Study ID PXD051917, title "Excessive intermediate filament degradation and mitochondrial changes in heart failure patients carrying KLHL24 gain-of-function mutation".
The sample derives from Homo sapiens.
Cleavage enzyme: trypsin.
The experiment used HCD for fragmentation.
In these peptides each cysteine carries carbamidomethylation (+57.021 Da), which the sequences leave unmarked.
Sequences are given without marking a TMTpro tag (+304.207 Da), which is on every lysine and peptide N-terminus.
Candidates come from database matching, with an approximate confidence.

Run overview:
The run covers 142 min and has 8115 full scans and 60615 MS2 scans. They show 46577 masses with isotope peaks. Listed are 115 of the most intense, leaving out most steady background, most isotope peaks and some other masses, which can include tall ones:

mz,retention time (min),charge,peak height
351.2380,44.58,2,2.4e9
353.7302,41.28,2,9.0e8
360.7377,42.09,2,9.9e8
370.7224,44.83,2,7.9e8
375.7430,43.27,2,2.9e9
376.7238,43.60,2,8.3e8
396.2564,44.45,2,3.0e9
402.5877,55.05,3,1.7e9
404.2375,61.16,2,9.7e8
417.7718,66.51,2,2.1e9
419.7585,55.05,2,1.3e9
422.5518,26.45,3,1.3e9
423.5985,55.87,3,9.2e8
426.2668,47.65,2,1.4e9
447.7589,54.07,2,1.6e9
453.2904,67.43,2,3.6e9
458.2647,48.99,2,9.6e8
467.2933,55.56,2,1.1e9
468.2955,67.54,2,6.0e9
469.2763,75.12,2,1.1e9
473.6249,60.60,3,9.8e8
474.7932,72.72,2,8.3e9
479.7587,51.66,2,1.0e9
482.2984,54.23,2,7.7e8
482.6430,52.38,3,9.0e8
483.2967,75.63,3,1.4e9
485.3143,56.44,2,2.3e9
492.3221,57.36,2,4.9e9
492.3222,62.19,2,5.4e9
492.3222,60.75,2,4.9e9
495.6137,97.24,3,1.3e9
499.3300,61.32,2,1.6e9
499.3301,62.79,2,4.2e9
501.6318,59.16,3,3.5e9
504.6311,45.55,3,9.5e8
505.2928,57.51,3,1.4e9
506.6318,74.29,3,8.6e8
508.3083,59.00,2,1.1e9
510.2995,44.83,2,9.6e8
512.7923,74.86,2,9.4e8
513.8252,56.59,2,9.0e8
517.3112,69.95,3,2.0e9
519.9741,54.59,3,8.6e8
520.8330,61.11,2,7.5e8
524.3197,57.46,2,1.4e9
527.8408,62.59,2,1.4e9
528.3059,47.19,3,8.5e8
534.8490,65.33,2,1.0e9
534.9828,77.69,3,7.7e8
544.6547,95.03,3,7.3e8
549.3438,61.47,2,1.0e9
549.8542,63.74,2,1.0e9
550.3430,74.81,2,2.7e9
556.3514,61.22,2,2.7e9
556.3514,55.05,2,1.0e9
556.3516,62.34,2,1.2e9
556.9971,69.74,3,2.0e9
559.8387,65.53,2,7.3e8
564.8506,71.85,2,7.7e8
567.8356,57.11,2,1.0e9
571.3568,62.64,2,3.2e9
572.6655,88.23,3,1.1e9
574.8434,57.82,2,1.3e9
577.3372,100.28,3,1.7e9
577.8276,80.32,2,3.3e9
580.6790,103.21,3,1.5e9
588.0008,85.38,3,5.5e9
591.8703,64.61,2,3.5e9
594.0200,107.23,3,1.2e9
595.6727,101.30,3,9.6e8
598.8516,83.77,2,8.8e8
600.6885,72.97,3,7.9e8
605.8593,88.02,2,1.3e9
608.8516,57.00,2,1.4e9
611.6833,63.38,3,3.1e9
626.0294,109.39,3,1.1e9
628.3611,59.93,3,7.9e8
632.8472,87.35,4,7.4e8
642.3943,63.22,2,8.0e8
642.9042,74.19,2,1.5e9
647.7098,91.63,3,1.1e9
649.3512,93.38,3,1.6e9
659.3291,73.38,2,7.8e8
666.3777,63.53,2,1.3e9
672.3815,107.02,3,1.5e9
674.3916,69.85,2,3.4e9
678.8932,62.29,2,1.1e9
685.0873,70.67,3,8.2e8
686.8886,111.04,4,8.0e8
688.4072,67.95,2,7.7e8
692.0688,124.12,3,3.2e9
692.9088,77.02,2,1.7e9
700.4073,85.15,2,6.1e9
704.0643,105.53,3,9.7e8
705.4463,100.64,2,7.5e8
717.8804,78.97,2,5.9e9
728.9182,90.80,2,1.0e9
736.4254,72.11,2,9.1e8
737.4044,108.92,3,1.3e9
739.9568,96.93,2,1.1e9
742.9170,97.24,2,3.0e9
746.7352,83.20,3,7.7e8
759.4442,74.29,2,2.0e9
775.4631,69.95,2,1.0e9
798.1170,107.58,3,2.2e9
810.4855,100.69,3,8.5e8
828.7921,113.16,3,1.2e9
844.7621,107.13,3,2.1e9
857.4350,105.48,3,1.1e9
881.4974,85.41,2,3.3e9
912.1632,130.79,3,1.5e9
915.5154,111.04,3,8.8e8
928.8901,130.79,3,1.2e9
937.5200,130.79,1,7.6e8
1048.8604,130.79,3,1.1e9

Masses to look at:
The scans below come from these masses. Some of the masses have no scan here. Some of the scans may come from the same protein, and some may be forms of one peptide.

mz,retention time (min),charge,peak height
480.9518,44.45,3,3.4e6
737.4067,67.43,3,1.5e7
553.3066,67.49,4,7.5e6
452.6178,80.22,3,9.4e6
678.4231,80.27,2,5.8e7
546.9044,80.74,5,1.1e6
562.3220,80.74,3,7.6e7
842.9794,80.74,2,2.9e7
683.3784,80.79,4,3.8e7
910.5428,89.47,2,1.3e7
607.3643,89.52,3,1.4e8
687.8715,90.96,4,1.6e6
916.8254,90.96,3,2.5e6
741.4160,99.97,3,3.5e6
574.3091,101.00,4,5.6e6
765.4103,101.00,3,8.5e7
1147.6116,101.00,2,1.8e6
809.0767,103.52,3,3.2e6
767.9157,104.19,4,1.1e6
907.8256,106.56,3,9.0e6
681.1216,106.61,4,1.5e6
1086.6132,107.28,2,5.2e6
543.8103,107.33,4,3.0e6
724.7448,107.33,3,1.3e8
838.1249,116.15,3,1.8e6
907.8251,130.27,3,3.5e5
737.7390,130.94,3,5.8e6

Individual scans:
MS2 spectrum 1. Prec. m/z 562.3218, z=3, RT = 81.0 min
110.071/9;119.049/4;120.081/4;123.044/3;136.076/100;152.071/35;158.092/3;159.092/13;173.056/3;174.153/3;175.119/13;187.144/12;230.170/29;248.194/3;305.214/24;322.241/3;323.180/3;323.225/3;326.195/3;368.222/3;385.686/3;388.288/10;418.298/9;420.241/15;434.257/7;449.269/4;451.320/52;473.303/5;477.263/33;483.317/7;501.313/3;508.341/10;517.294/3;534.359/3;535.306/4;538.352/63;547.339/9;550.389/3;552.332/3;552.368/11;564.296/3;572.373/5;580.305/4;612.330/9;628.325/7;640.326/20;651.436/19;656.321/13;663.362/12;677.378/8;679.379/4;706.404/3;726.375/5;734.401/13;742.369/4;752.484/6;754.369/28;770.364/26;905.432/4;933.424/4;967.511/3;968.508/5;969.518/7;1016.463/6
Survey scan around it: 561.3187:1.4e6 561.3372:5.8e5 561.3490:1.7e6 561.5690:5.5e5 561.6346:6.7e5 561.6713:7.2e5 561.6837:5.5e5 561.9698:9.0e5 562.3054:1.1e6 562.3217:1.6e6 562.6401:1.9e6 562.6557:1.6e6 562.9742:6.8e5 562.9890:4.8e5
Candidate sequences:
- ETQAVNWTK (99%)
Source protein: Titin (TTN, Q8WZ42)
Labelled peaks: imm. W 159.092; tag ion 305.214; b1 434.257; y1 451.320; b2-H2O 517.294; y2-H2O 534.359; b2 535.306; y2 552.368; b3 663.362; a4 706.404; b4 734.401

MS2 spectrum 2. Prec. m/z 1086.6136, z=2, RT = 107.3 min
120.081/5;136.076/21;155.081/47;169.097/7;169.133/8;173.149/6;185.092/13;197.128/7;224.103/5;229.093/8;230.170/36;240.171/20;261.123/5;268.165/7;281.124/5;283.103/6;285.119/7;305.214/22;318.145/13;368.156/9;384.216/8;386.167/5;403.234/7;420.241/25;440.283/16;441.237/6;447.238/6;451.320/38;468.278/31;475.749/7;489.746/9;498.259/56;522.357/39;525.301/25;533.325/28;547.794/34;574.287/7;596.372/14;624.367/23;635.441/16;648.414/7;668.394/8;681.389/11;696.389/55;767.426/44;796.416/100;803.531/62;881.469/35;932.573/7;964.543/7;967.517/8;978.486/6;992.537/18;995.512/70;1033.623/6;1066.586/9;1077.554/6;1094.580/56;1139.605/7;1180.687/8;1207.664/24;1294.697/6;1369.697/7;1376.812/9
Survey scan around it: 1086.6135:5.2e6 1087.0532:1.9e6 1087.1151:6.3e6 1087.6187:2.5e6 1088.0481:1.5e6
Candidate sequences:
- YGVGDPVFTEPAIAK (99%)
Source protein: Titin (TTN, Q8WZ42)
Labelled peaks: imm. F 120.081; imm. Y 136.076; tag ion 305.214; a1 440.283; y1 451.320; b1 468.278; y2 522.357; b2 525.301; internal PVFTE 574.287; a3 596.372; b3 624.367; y3 635.441; b4 681.389; b5 796.416; y5 803.531; y6 932.573; a7 964.543; b7 992.537; y7 1033.623; b8 1139.605; y8 1180.687; b10 1369.697; y10 1376.812

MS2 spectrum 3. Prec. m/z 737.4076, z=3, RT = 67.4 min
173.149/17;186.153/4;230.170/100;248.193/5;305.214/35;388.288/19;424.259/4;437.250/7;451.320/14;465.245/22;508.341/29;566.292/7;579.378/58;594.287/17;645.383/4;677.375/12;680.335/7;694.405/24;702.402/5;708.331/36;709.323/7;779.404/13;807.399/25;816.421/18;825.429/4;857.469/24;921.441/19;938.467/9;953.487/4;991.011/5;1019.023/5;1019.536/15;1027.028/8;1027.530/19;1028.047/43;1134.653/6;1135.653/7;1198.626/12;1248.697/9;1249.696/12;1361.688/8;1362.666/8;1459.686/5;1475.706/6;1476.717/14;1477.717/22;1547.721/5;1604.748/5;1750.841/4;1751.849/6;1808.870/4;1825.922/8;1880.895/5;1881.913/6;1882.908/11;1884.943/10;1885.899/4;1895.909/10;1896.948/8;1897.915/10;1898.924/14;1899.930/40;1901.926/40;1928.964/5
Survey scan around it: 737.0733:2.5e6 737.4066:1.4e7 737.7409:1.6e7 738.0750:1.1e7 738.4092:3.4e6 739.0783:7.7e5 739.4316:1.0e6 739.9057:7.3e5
Candidate sequences:
- CENVNKYDAGK (99%)
Source protein: Titin (TTN, Q8WZ42)
Labelled peaks: tag ion 305.214; a1 437.250; y1 451.320; b1 465.245; y2 508.341; a2 566.292; y3 579.378; b2 594.287; y6²⁺ 645.383; b6²⁺ 677.375; a3 680.335; y4 694.405; b3 708.331; a4 779.404; b4 807.399; b8²⁺ 816.421; y5 857.469; b5 921.441

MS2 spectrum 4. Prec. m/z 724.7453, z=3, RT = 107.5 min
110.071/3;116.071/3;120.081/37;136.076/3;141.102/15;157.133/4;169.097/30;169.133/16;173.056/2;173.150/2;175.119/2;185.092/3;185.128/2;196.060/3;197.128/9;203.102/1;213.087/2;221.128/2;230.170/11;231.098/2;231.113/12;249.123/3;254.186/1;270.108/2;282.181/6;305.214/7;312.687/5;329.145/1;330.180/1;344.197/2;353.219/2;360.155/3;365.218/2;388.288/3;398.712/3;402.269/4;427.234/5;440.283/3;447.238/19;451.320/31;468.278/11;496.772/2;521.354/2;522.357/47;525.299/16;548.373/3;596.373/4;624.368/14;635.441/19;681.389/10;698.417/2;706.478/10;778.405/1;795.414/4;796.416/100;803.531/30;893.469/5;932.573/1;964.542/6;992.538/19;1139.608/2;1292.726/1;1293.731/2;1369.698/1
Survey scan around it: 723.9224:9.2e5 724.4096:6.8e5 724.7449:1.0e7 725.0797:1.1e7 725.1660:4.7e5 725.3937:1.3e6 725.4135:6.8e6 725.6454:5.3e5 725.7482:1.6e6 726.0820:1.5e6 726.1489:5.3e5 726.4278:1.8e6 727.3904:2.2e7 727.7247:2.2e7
The same neutral mass as scan 2, at another charge and at about the same time. Recurring here: scan 2's b7, b8, b10, y1, y2, y3, y5 and y6.
Candidate sequences:
- YGVGDPVFTEPAIAK (99%)
Source protein: Titin (TTN, Q8WZ42)
Labelled peaks: imm. F 120.081; imm. Y 136.076; internal PA-CO 141.102; internal AI-CO 157.133; internal PA 169.097; internal PV-CO 169.133; internal GD 173.056; internal DP-CO 185.092; internal AI 185.128; internal PV 197.128; internal TE-CO 203.102; internal DP 213.087; internal FT-CO 221.128; internal TE 231.098; internal FT-H2O 231.113; internal FT 249.123; internal GDP 270.108; internal PAI 282.181; tag ion 305.214; internal GVGD 329.145; internal PVF 344.197; internal PAIA 353.219; y5²⁺ 402.269; a1 440.283; y1 451.320; b1 468.278; y2 522.357; b2 525.299; a3 596.373; b3 624.368; y3 635.441; b4 681.389; y4 706.478; b5-H2O 778.405; b5 796.416; y5 803.531; b6 893.469; y6 932.573; a7 964.542; b7 992.538; b8 1139.608; b10 1369.698

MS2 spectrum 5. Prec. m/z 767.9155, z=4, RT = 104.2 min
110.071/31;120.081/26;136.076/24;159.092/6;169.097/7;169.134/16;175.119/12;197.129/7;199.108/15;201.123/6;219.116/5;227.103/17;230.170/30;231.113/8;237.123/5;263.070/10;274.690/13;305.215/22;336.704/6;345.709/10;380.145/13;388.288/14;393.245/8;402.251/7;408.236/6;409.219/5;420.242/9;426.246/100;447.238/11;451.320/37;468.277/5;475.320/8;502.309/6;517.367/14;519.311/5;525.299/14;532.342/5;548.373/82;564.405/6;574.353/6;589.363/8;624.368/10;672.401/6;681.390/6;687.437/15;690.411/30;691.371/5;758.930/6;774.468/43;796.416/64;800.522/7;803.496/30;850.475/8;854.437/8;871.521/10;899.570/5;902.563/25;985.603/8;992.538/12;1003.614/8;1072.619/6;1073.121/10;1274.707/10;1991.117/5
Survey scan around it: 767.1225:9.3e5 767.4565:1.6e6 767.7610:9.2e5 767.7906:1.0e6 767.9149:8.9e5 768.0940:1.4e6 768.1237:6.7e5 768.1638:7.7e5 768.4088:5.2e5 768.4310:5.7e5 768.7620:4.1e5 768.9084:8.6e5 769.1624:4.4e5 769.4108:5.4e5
Against scan 4, this peptide measures about 896.42 Da heavier. The peaks in common include scan 4's b1, b2, b3, b4, b5 and b7. Shifted by that mass, divided by the ion's charge: scan 4's y5²⁺ to 850.475 (y13²⁺ here).
Candidate sequences:
- YGVGDPVFTEPAIAKNPYDPPGR (90%)
Source protein: Titin (TTN, Q8WZ42)
Labelled peaks: imm. F 120.081; imm. Y 136.076; y1 175.119; tag ion 305.215; y4-H2O 408.236; y4-NH3 409.219; y4 426.246; b1 468.277; b2 525.299; b3 624.368; b4 681.390; b5 796.416; y13²⁺ 850.475; b7 992.538
Probably mixed in: GINTLVTYDM[Oxidation]VPEPK (3+), giving y1 451.320; b2 475.320; y2 548.373; b3 589.363; b4 690.411; y4 774.468; b5 803.496; b6 902.563; b7 1003.614

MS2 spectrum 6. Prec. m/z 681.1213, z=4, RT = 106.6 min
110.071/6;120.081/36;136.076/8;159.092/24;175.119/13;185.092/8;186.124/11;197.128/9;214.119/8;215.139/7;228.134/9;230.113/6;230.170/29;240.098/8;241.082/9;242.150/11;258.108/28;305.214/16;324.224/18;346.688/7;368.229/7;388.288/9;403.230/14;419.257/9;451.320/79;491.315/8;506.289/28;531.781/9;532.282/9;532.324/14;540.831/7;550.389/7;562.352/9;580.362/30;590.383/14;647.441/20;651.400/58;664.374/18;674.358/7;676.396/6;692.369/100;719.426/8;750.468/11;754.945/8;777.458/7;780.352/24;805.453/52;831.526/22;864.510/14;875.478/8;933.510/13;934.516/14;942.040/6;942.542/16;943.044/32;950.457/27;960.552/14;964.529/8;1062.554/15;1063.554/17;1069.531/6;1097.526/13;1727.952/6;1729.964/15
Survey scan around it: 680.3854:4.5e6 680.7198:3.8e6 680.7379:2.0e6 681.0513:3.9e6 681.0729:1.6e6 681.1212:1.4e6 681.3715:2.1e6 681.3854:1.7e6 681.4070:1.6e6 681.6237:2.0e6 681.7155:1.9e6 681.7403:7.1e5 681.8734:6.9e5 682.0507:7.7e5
Candidate sequences:
- VSVESSAVNTTLIVYDCQK (90%)
Source protein: Titin (TTN, Q8WZ42)
Labelled peaks: imm. Y 136.076; tag ion 305.214; y1 451.320; b2 491.315; y2-NH3 562.352; b3 590.383; b4 719.426; b6-H2O 875.478; b7 964.529
Probably mixed in: GGSWIQEINVAEK (3+), giving b2 419.257; b3 506.289; y2 580.362; y3 651.400; b4 692.369; y4 750.468; b5 805.453; y5 864.510; b6 933.510; b7 1062.554

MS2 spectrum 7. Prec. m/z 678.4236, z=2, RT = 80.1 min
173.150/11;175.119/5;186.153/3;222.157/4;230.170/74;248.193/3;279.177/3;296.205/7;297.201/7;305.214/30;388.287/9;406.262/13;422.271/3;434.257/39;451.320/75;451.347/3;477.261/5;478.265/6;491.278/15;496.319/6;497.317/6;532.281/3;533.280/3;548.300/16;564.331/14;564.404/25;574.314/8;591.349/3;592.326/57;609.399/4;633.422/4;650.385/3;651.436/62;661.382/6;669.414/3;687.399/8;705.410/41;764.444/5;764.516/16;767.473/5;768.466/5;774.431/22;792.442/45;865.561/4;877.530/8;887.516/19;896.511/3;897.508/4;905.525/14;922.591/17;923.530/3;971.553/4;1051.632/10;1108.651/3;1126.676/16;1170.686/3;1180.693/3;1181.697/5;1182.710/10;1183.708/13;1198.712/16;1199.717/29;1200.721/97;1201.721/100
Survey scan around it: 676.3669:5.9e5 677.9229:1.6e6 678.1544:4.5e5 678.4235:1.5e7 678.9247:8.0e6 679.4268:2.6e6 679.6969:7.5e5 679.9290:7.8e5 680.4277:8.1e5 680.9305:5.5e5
Candidate sequences:
- EGTISIK (99%)
Source protein: Titin (TTN, Q8WZ42)
Labelled peaks: tag ion 305.214; a1 406.262; b1 434.257; y1 451.320; b2 491.278; a3 564.331; y2 564.404; b3-H2O 574.314; b3 592.326; y3-H2O 633.422; y3 651.436; precursor-H2O²⁺ 669.414; b4-H2O 687.399; b4 705.410; a5 764.444; y4 764.516; b5-H2O 774.431; b5 792.442; y5 865.561; a6 877.530; b6-H2O 887.516; b6 905.525; y6 922.591

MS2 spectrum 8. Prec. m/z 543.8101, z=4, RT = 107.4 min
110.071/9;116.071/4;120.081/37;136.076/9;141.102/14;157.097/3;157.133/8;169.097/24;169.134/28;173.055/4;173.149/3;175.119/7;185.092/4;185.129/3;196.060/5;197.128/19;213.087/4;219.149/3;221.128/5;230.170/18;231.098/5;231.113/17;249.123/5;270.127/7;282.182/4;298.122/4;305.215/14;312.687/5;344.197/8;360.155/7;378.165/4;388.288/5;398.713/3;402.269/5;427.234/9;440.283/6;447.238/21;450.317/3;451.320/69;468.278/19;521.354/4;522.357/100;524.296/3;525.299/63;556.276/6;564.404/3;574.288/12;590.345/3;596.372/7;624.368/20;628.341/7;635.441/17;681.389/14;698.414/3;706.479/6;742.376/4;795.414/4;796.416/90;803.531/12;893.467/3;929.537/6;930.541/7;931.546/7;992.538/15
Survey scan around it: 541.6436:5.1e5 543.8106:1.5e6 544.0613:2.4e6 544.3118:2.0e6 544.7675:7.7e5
The same neutral mass as scan 2, at another charge and at about the same time. The peaks in common include that scan's b3, b4, b5, b7, y1, y2, y3 and y5.
Candidate sequences:
- YGVGDPVFTEPAIAK (99%)
Source protein: Titin (TTN, Q8WZ42)
Labelled peaks: imm. F 120.081; imm. Y 136.076; internal PA-CO 141.102; internal GV 157.097; internal AI-CO 157.133; internal PA 169.097; internal PV-CO 169.134; internal GD 173.055; internal DP-CO 185.092; internal AI 185.129; internal PV 197.128; internal DP 213.087; internal FT-CO 221.128; internal TE 231.098; internal FT-H2O 231.113; internal FT 249.123; internal PAI 282.182; tag ion 305.215; internal PVF 344.197; internal FTE-H2O 360.155; internal FTE 378.165; y5²⁺ 402.269; a1 440.283; y1 451.320; b1 468.278; y2 522.357; b2 525.299; internal PVFTE 574.288; a3 596.372; b3 624.368; y3 635.441; b4 681.389; y4 706.479; b5 796.416; y5 803.531; b6 893.467; b7 992.538

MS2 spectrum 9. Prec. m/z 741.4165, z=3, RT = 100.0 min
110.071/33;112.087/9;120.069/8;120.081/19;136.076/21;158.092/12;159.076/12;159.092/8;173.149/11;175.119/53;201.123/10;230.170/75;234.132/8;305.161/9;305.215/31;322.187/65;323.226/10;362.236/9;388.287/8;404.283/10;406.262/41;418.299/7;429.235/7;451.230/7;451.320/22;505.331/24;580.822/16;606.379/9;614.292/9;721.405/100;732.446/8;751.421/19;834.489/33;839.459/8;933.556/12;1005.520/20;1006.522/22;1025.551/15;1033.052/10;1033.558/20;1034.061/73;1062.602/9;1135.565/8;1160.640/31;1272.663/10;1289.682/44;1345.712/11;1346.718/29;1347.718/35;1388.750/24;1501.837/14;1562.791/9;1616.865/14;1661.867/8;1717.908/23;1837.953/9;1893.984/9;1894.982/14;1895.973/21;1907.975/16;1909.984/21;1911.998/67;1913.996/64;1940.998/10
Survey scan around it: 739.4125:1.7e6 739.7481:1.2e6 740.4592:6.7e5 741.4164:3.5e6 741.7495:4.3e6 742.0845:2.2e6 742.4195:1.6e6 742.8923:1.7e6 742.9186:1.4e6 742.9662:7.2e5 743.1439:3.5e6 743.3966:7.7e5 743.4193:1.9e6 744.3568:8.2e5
Candidate sequences:
- TVTDLVEGGKYEFR (99%)
Source protein: Titin (TTN, Q8WZ42)
Labelled peaks: imm. R-NH3 112.087; imm. F 120.081; imm. Y 136.076; y1-NH3 158.092; y1 175.119; internal VT 201.123; y2-NH3 305.161; tag ion 305.215; y2 322.187; b1 406.262; internal VTDL 429.235; y3 451.230; b2 505.331; y7²⁺ 580.822; b3 606.379; y4 614.292; b4 721.405; y10²⁺ 751.421; b5 834.489; b6 933.556; b7 1062.602; y7 1160.640; y8-NH3 1272.663; y8 1289.682; y9 1388.750; y10 1501.837; y11 1616.865; y12 1717.908

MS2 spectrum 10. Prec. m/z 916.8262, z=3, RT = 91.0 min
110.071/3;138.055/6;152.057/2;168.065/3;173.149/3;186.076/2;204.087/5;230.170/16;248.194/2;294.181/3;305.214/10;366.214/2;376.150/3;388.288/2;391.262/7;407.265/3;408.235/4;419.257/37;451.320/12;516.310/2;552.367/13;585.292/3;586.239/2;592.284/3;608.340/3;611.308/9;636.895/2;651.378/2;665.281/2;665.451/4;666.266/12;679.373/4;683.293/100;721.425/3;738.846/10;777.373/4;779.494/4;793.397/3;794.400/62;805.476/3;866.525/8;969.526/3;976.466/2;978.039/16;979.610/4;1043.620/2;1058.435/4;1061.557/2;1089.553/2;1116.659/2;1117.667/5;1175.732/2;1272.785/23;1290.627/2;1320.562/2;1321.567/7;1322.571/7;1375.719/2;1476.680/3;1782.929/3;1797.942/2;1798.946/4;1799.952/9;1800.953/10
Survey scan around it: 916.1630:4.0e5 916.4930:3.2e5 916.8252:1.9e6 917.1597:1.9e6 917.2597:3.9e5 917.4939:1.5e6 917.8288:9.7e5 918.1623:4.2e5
Candidate sequences:
- NPYDPPGRCDPPVISNITK (99%)
Source protein: Titin (TTN, Q8WZ42)
Labelled peaks: internal PPV 294.181; tag ion 305.214; internal PYD 376.150; a1 391.262; internal PPVI 407.265; internal PPGR 408.235; b1 419.257; y1 451.320; b2 516.310; y2 552.367; internal PGRCD 586.239; internal PPVISN 608.340; y9²⁺ 636.895; a3 651.378; y3 665.451; b3 679.373; internal PPGRCD 683.293; b10²⁺ 738.846; b4-NH3 777.373; y4 779.494; b4 794.400; y5 866.525; y15-NH3²⁺ 969.526; y15²⁺ 978.039; y6 979.610; y8 1175.732; y9 1272.785; b10 1476.680

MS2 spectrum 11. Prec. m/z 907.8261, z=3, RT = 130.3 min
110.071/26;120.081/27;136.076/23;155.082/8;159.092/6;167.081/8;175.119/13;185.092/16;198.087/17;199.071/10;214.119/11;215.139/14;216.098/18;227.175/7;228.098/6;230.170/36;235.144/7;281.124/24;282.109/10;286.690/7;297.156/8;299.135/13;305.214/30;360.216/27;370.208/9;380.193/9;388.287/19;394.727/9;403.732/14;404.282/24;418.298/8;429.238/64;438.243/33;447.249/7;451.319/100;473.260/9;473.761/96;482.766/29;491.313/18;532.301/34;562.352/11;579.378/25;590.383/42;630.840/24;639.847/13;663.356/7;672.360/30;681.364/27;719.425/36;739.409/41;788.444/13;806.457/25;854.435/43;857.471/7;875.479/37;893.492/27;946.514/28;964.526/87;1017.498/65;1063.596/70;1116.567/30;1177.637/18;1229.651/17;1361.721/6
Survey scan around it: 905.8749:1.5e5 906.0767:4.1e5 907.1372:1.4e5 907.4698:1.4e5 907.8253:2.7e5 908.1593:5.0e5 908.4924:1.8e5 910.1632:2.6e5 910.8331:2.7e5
Same neutral mass as scan 6, at another charge, but 24 min later. Shared peaks include that scan's b2, b3, b4, b7 and y1.
Candidate sequences:
- VSVESSAVNTTLIVYDCQK (99%)
Source protein: Titin (TTN, Q8WZ42)
Labelled peaks: imm. Y 136.076; internal NT-H2O 198.087; internal VN 214.119; internal TL 215.139; internal NT 216.098; internal LI 227.175; tag ion 305.214; y3²⁺ 370.208; b1 404.282; y1 451.319; b2 491.313; y2-NH3 562.352; y2 579.378; b3 590.383; y8-NH3²⁺ 663.356; b4 719.425; y3 739.409; b5-H2O 788.444; b5 806.457; y4 854.435; b6-H2O 875.479; b6 893.492; b7-H2O 946.514; b7 964.526; y5 1017.498; b8 1063.596; y6 1116.567; b9 1177.637; y7 1229.651; b11-H2O 1361.721

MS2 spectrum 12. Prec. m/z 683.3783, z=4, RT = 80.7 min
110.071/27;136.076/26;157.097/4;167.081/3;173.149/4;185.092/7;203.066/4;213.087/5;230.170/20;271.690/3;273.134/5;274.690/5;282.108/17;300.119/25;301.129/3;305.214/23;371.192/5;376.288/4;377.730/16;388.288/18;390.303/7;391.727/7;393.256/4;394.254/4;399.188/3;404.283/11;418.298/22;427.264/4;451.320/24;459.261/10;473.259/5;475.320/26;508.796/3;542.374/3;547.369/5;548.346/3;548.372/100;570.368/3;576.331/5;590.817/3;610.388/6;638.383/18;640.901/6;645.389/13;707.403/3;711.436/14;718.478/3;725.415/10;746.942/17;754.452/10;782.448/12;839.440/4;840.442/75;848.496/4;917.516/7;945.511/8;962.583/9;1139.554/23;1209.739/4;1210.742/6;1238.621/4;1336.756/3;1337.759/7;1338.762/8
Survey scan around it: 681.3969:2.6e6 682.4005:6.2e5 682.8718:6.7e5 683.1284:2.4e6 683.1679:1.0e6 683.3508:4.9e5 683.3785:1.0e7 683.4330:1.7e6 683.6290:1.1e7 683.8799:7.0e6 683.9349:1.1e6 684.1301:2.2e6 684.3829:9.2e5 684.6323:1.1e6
Candidate sequences:
- IGYSDPSDVPDKHYPK (99%)
Source protein: Titin (TTN, Q8WZ42)
Labelled peaks: imm. H 110.071; imm. Y 136.076; internal PS-CO 157.097; internal PS-H2O 167.081; internal PS 185.092; internal SD 203.066; internal DP 213.087; internal HY-CO 273.134; y2²⁺ 274.690; internal SDP-H2O 282.108; internal SDP 300.119; internal HY 301.129; tag ion 305.214; a1 390.303; internal PSDV 399.188; b1 418.298; y1 451.320; b2 475.320; internal KH-CO 542.374; y2 548.372; internal KH 570.368; a3 610.388; b3 638.383; y5²⁺ 640.901; internal PDK 645.389; b4-H2O 707.403; y3 711.436; b4 725.415; y7²⁺ 746.942; internal PDKH 782.448; b5 840.442; y4 848.496; internal PDKHY 945.511; b8 1139.554; b9 1238.621

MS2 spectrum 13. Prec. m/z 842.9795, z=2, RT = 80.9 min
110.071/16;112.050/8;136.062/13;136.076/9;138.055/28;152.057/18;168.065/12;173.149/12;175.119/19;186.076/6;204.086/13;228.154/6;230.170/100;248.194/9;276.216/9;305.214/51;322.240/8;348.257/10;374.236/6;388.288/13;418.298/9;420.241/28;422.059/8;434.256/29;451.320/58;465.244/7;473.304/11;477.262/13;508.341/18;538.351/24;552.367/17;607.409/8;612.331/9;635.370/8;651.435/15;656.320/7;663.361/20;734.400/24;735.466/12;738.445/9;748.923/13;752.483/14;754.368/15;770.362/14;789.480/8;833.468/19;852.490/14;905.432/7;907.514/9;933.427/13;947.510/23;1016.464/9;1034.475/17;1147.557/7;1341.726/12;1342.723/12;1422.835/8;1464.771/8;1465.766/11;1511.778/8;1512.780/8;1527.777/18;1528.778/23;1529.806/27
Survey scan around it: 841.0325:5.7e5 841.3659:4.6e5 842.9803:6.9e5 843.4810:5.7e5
Same neutral mass as scan 1, at another charge and at about the same time. Recurring here: scan 1's b1, b3, b4, y1 and y2.
Candidate sequences:
- ETQAVNWTK (99%)
Source protein: Titin (TTN, Q8WZ42)
Labelled peaks: tag ion 305.214; b1 434.256; y1 451.320; y2 552.367; a3 635.370; b3 663.361; b4 734.400; y3 738.445; b5 833.468; y4 852.490; b6 947.510

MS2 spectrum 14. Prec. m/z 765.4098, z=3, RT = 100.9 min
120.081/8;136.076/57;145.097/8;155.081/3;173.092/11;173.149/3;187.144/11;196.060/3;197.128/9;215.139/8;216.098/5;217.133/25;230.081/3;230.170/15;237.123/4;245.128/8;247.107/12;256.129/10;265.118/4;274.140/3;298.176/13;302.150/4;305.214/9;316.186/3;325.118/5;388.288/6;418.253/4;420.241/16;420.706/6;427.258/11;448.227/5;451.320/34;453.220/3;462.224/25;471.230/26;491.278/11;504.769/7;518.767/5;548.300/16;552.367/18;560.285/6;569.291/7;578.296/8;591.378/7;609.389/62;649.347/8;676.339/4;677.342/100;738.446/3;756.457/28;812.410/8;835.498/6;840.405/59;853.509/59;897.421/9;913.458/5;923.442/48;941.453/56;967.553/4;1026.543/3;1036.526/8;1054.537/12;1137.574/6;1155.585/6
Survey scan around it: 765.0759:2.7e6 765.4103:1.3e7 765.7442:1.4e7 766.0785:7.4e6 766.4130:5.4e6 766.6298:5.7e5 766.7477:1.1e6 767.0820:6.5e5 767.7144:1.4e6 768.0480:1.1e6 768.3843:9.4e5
Candidate sequences:
- DAGEYTITATNPFGTK (99%)
Source protein: Titin (TTN, Q8WZ42)
Labelled peaks: imm. F 120.081; imm. Y 136.076; internal TA-CO 145.097; internal TA-H2O 155.081; internal TA 173.092; internal TI-CO 187.144; internal TI-H2O 197.128; internal TI 215.139; internal TN 216.098; internal PF-CO 217.133; internal YT-CO 237.123; internal PF 245.128; internal YT-H2O 247.107; internal TAT-H2O 256.129; internal YT 265.118; internal TAT 274.140; internal TIT-H2O 298.176; internal PFG 302.150; tag ion 305.214; internal TIT 316.186; y5-H2O²⁺ 418.253; b1 420.241; y5²⁺ 427.258; y1 451.320; b2 491.278; b3 548.300; y2 552.367; y3-H2O 591.378; y3 609.389; a4 649.347; b4 677.342; y4-H2O 738.446; y4 756.457; a5 812.410; y5-H2O 835.498; b5 840.405; y5 853.509; a6 913.458; b6-H2O 923.442; b6 941.453; y6 967.553; a7 1026.543; b7-H2O 1036.526; b7 1054.537; b8-H2O 1137.574; b8 1155.585

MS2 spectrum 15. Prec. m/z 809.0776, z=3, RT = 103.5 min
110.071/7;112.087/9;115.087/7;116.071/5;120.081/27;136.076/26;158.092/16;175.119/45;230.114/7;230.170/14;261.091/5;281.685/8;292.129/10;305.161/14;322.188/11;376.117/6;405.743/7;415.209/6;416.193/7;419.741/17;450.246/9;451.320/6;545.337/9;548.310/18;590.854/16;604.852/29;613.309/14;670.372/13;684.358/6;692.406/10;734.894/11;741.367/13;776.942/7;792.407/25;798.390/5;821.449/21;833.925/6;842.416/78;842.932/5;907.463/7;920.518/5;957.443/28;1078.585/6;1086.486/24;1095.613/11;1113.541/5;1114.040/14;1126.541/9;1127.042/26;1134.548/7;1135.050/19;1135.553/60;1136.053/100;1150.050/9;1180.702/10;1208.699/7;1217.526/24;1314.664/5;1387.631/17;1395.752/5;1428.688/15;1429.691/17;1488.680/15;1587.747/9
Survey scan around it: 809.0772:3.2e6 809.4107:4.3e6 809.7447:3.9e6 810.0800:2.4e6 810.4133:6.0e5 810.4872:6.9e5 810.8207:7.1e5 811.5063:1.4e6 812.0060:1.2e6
Candidate sequences:
- TRFEVTGLMEDTQYQFR (99%)
Source protein: Titin (TTN, Q8WZ42)
Labelled peaks: imm. R-NH3 112.087; imm. F 120.081; imm. Y 136.076; y1-NH3 158.092; y1 175.119; internal TQ 230.114; internal ME 261.091; b2²⁺ 281.685; internal QY 292.129; y2-NH3 305.161; y2 322.188; internal MED 376.117; b4²⁺ 419.741; y3 450.246; b2-NH3 545.337; b7²⁺ 548.310; b8²⁺ 604.852; y4 613.309; b9²⁺ 670.372; b3-NH3 692.406; b10²⁺ 734.894; y5 741.367; b11²⁺ 792.407; b4-NH3 821.449; b12-H2O²⁺ 833.925; y6 842.416; b12²⁺ 842.932; b5-NH3 920.518; y7 957.443; b7-NH3 1078.585; y8 1086.486; b7 1095.613; a8 1180.702; b8 1208.699; y9 1217.526; y11 1387.631; y12 1488.680; y13 1587.747

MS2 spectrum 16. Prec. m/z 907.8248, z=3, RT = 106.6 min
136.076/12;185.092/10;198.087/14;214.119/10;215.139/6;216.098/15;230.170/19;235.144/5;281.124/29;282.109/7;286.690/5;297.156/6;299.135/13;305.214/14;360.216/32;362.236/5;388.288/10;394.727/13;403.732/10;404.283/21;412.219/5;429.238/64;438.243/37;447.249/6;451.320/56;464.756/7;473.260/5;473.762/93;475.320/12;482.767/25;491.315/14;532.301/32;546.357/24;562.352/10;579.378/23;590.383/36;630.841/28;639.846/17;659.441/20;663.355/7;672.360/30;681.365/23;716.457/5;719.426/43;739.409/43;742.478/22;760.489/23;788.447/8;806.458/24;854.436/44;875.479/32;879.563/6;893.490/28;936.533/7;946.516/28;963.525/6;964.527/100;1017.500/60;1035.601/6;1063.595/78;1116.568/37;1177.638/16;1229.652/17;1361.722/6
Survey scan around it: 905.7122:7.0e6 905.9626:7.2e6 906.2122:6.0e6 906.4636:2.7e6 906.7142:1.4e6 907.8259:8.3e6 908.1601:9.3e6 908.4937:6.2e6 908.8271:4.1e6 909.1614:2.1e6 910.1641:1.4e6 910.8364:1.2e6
The same neutral mass as scan 6, at another charge and at about the same time. The peaks in common include that scan's b2, b3, b4, b7 and y1.
Candidate sequences:
- VSVESSAVNTTLIVYDCQK (99%)
Source protein: Titin (TTN, Q8WZ42)
Labelled peaks: imm. Y 136.076; internal NT-H2O 198.087; internal VN 214.119; internal TL 215.139; internal NT 216.098; tag ion 305.214; b1 404.283; y1 451.320; b2 491.315; y2-NH3 562.352; y2 579.378; b3 590.383; y8-NH3²⁺ 663.355; b4 719.426; y3 739.409; b5-H2O 788.447; b5 806.458; y4 854.436; b6-H2O 875.479; b6 893.490; a7 936.533; b7-H2O 946.516; b7 964.527; y5 1017.500; a8 1035.601; b8 1063.595; y6 1116.568; b9 1177.638; y7 1229.652; b11-H2O 1361.722

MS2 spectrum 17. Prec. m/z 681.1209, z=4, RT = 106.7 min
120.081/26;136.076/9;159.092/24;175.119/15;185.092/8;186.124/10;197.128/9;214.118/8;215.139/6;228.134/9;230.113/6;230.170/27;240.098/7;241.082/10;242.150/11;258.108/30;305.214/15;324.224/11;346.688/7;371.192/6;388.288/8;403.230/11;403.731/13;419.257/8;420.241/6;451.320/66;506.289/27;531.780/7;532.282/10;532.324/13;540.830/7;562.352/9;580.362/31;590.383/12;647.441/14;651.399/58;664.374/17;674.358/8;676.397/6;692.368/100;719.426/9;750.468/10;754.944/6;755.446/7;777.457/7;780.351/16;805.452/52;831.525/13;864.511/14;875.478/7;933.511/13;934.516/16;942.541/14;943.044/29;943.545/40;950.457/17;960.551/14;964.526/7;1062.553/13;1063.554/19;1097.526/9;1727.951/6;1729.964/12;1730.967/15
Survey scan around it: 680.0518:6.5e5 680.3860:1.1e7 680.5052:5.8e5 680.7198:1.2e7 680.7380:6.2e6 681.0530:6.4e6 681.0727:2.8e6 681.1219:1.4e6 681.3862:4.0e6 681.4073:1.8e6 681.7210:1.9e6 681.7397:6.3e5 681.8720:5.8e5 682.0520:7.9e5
The same precursor as scan 6 and at about the same time. Shared peaks include scan 6's b3, b4, b7 and y1.
Candidate sequences:
- VSVESSAVNTTLIVYDCQK (60%)
Source protein: Titin (TTN, Q8WZ42), if the peptide is right
Labelled peaks: imm. Y 136.076; tag ion 305.214; y1 451.320; y2-NH3 562.352; b3 590.383; b4 719.426; b6-H2O 875.478; b7 964.526
Probably mixed in: GGSWIQEINVAEK (3+), giving b2 419.257; b3 506.289; y2 580.362; y3 651.399; b4 692.368; y4 750.468; b5 805.452; y5 864.511; b6 933.511; b7 1062.553

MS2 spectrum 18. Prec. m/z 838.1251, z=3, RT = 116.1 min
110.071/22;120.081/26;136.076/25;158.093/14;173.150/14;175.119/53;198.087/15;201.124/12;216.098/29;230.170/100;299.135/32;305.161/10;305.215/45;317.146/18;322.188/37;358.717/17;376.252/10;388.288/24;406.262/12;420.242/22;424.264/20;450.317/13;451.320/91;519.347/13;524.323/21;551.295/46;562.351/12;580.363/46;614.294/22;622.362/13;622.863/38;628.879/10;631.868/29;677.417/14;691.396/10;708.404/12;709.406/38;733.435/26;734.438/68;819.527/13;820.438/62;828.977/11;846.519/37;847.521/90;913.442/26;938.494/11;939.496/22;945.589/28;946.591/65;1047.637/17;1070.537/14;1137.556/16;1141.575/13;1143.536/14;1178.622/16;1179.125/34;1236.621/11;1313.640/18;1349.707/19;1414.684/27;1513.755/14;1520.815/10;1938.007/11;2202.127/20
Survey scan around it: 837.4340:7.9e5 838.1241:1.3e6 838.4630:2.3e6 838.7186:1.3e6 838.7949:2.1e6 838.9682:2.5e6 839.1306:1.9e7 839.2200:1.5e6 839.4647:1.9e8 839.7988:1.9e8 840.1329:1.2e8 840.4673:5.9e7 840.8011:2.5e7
Candidate sequences:
- DFKVTGLTEGLEYEFR (99%)
Source protein: Titin (TTN, Q8WZ42)
Labelled peaks: imm. F 120.081; imm. Y 136.076; y1-NH3 158.093; y1 175.119; y4-NH3²⁺ 299.135; y2-NH3 305.161; tag ion 305.215; y2 322.188; b1 420.242; y4 614.294; b6²⁺ 628.879; b10²⁺ 828.977; y7 913.442; y9 1143.536; y11 1313.640; y12 1414.684; y13 1513.755

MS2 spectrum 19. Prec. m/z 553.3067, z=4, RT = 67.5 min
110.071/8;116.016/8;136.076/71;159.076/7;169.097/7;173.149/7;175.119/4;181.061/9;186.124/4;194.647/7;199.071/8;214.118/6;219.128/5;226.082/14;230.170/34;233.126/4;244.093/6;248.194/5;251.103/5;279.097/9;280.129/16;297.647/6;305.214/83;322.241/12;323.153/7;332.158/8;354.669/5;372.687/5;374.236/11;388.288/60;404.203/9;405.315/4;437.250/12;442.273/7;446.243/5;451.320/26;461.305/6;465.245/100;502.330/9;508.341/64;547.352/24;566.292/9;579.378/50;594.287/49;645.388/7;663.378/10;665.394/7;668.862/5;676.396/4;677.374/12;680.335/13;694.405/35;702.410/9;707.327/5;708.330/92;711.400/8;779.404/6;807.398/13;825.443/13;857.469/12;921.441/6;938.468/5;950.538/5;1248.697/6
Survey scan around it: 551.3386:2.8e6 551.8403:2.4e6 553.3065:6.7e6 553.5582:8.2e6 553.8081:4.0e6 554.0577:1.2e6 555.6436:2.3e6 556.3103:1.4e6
Same neutral mass as scan 3, in a different charge state and at about the same time. The peaks in common include that scan's b5, b6²⁺, y1, y2, y3, y4, y5 and y6²⁺.
Candidate sequences:
- CENVNKYDAGK (99%)
Source protein: Titin (TTN, Q8WZ42)
Labelled peaks: imm. Y 136.076; internal NV-CO 186.124; internal NV 214.118; internal EN-H2O 226.082; internal EN 244.093; internal YD-CO 251.103; internal YD 279.097; tag ion 305.214; a1 437.250; y1 451.320; b1 465.245; y2 508.341; internal NK 547.352; a2 566.292; y3 579.378; b2 594.287; y6²⁺ 645.388; b6-NH3²⁺ 668.862; y4-H2O 676.396; b6²⁺ 677.374; a3 680.335; y4 694.405; y7²⁺ 702.410; b3 708.330; internal KYD 711.400; a4 779.404; b4 807.398; internal NKYD 825.443; y5 857.469; b5 921.441

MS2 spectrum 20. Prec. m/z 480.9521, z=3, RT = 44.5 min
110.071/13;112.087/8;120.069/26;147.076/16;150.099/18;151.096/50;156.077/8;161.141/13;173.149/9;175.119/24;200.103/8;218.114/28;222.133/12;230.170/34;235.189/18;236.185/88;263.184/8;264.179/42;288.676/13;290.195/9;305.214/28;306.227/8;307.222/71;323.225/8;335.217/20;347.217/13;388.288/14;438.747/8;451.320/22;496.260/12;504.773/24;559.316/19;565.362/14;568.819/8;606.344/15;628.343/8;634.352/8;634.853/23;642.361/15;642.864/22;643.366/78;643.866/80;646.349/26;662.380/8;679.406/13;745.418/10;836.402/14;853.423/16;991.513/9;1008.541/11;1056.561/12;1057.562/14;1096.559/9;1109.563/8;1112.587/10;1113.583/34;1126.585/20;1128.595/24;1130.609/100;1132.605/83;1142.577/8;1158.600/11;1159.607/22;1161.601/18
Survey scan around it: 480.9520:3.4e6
Candidate sequences:
- RDSVNNK (90%)
Source protein: Titin (TTN, Q8WZ42)
Labelled peaks: imm. R-NH3 112.087; b2²⁺ 288.676; tag ion 305.214; b5²⁺ 438.747; y1 451.320; b2-NH3 559.316; y2 565.362; b3-NH3 646.349; y3-NH3 662.380; y3 679.406; b4-NH3 745.418

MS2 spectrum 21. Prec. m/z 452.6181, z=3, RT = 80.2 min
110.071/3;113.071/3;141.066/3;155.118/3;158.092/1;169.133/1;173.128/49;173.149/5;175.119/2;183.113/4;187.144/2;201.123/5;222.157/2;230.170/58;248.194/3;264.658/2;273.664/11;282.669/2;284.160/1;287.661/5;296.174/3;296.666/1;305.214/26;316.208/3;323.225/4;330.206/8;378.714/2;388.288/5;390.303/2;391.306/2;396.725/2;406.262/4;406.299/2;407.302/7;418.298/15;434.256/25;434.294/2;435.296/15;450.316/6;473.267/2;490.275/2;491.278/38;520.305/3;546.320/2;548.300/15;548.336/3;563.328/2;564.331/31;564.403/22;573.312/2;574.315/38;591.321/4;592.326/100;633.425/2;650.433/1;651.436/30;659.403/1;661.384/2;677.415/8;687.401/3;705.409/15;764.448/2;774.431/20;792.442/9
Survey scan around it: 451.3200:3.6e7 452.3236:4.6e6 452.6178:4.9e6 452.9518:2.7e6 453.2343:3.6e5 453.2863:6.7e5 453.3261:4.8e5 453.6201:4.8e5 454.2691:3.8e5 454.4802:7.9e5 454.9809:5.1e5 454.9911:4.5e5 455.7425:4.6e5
Same neutral mass as scan 7, at another charge and at about the same time. Recurring here: scan 7's b1, b2, b3, b4, b5, y2 and y3.
Candidate sequences:
- EGTISIK (99%)
Source protein: Titin (TTN, Q8WZ42)
Labelled peaks: internal IS-CO 173.128; internal IS-H2O 183.113; internal IS 201.123; tag ion 305.214; a1 406.262; b1 434.256; y1-NH3 434.294; b2-H2O 473.267; b2 491.278; a3 564.331; y2 564.403; b3-H2O 574.315; b3 592.326; y3-H2O 633.425; y3 651.436; a4 677.415; b4-H2O 687.401; b4 705.409; a5 764.448; b5-H2O 774.431; b5 792.442

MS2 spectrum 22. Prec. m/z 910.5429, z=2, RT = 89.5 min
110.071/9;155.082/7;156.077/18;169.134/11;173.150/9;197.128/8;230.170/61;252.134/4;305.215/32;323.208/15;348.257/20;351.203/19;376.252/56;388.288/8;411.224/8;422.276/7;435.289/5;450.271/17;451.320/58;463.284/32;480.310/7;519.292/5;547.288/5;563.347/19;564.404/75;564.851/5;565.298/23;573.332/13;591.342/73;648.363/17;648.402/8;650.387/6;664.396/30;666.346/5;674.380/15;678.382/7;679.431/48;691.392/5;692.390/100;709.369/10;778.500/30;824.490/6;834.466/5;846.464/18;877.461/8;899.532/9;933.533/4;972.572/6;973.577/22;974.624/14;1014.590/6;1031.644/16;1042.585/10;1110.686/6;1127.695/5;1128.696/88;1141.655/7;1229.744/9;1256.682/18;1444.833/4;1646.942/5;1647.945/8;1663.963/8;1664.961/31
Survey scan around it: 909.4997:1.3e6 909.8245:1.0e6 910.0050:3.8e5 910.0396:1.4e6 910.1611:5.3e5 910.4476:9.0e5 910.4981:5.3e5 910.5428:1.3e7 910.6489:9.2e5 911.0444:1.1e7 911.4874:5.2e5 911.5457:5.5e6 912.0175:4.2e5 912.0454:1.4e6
Candidate sequences:
- ASQTPGPVVDLK (99%)
Source protein: Titin (TTN, Q8WZ42)
Labelled peaks: internal PG 155.082; internal PV-CO 169.134; internal PV 197.128; internal PGP 252.134; tag ion 305.215; a1 348.257; internal PGPV 351.203; b1 376.252; internal PVVD 411.224; a2 435.289; internal PGPVV 450.271; y1 451.320; b2 463.284; a3 563.347; y2 564.404; y8²⁺ 564.851; internal PGPVVD 565.298; b3-H2O 573.332; b3 591.342; a4 664.396; b4-H2O 674.380; y3 679.431; b4 692.390; y4 778.500; b6 846.464; y6 974.624; a8 1014.590; y7 1031.644; b8 1042.585; y8-H2O 1110.686; y8 1128.696; b9 1141.655; y9 1229.744; b10 1256.682; y11 1444.833

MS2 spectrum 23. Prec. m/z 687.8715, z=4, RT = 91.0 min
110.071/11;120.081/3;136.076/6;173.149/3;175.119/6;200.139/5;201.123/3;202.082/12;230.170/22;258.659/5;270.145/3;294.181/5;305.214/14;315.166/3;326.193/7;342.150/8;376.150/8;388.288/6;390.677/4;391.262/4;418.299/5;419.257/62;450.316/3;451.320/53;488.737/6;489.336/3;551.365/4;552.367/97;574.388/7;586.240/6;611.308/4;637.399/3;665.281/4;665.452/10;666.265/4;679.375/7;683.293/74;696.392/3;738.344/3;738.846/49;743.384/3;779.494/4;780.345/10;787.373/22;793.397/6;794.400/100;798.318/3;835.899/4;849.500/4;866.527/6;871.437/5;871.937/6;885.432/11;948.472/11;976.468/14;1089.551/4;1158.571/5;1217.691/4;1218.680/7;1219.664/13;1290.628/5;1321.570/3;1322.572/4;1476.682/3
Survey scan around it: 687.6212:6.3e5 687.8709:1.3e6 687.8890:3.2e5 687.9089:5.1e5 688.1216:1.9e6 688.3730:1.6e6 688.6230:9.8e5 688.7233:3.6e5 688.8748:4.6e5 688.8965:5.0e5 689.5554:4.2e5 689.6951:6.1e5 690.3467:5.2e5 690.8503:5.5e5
The same neutral mass as scan 10, in a different charge state and at about the same time. The peaks in common include that scan's b4, b10, b10²⁺, y1, y2, y3, y4 and y5.
Candidate sequences:
- NPYDPPGRCDPPVISNITK (99%)
Source protein: Titin (TTN, Q8WZ42)
Labelled peaks: imm. Y 136.076; internal IS 201.123; internal SN 202.082; internal PPV 294.181; tag ion 305.214; internal ISN 315.166; internal PYD 376.150; a1 391.262; b1 419.257; y1 451.320; y2 552.367; internal PGRCD 586.240; y3 665.452; b3 679.375; internal PPGRCD 683.293; b10²⁺ 738.846; y4 779.494; b11²⁺ 787.373; b4 794.400; b12²⁺ 835.899; y5-NH3 849.500; y5 866.527; b13²⁺ 885.432; b10 1476.682

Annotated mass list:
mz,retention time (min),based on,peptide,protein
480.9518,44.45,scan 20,RDSVNNK,TTN
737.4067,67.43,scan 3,CENVNKYDAGK,TTN
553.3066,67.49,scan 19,CENVNKYDAGK,TTN
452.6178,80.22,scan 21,EGTISIK,TTN
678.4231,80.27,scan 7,EGTISIK,TTN
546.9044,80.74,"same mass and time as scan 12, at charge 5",IGYSDPSDVPDKHYPK,TTN
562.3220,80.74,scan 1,ETQAVNWTK,TTN
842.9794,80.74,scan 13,ETQAVNWTK,TTN
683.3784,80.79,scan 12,IGYSDPSDVPDKHYPK,TTN
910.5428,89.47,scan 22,ASQTPGPVVDLK,TTN
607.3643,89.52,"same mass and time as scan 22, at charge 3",ASQTPGPVVDLK,TTN
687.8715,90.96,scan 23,NPYDPPGRCDPPVISNITK,TTN
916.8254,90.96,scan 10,NPYDPPGRCDPPVISNITK,TTN
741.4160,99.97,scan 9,TVTDLVEGGKYEFR,TTN
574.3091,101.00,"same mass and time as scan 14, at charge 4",DAGEYTITATNPFGTK,TTN
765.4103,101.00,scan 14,DAGEYTITATNPFGTK,TTN
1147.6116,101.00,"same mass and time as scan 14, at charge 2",DAGEYTITATNPFGTK,TTN
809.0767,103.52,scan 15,TRFEVTGLMEDTQYQFR,TTN
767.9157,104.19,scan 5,YGVGDPVFTEPAIAKNPYDPPGR,TTN
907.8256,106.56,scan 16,VSVESSAVNTTLIVYDCQK,TTN
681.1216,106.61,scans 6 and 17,VSVESSAVNTTLIVYDCQK,TTN
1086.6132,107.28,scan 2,YGVGDPVFTEPAIAK,TTN
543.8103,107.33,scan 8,YGVGDPVFTEPAIAK,TTN
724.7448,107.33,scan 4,YGVGDPVFTEPAIAK,TTN
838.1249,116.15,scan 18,DFKVTGLTEGLEYEFR,TTN
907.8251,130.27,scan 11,VSVESSAVNTTLIVYDCQK,TTN
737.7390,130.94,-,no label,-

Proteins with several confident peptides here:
- Scans 1, 2, 3, 4, 5, 6, 7, 8, 9, 10, 11, 12, 13, 14, 15, 16, 18, 19, 20, 21, 22 and 23: 14 peptides of Titin (TTN, Q8WZ42). These scans cover residues 20395-20428, 20455-20463, 20574-20590, 20597-20612, 20680-20690, 20807-20818, 20956-20974, 20992-20998, 21043-21049, 21161-21176, 21261-21274 and 21373-21388 of its 34350 residues. Scan 17 may belong here too.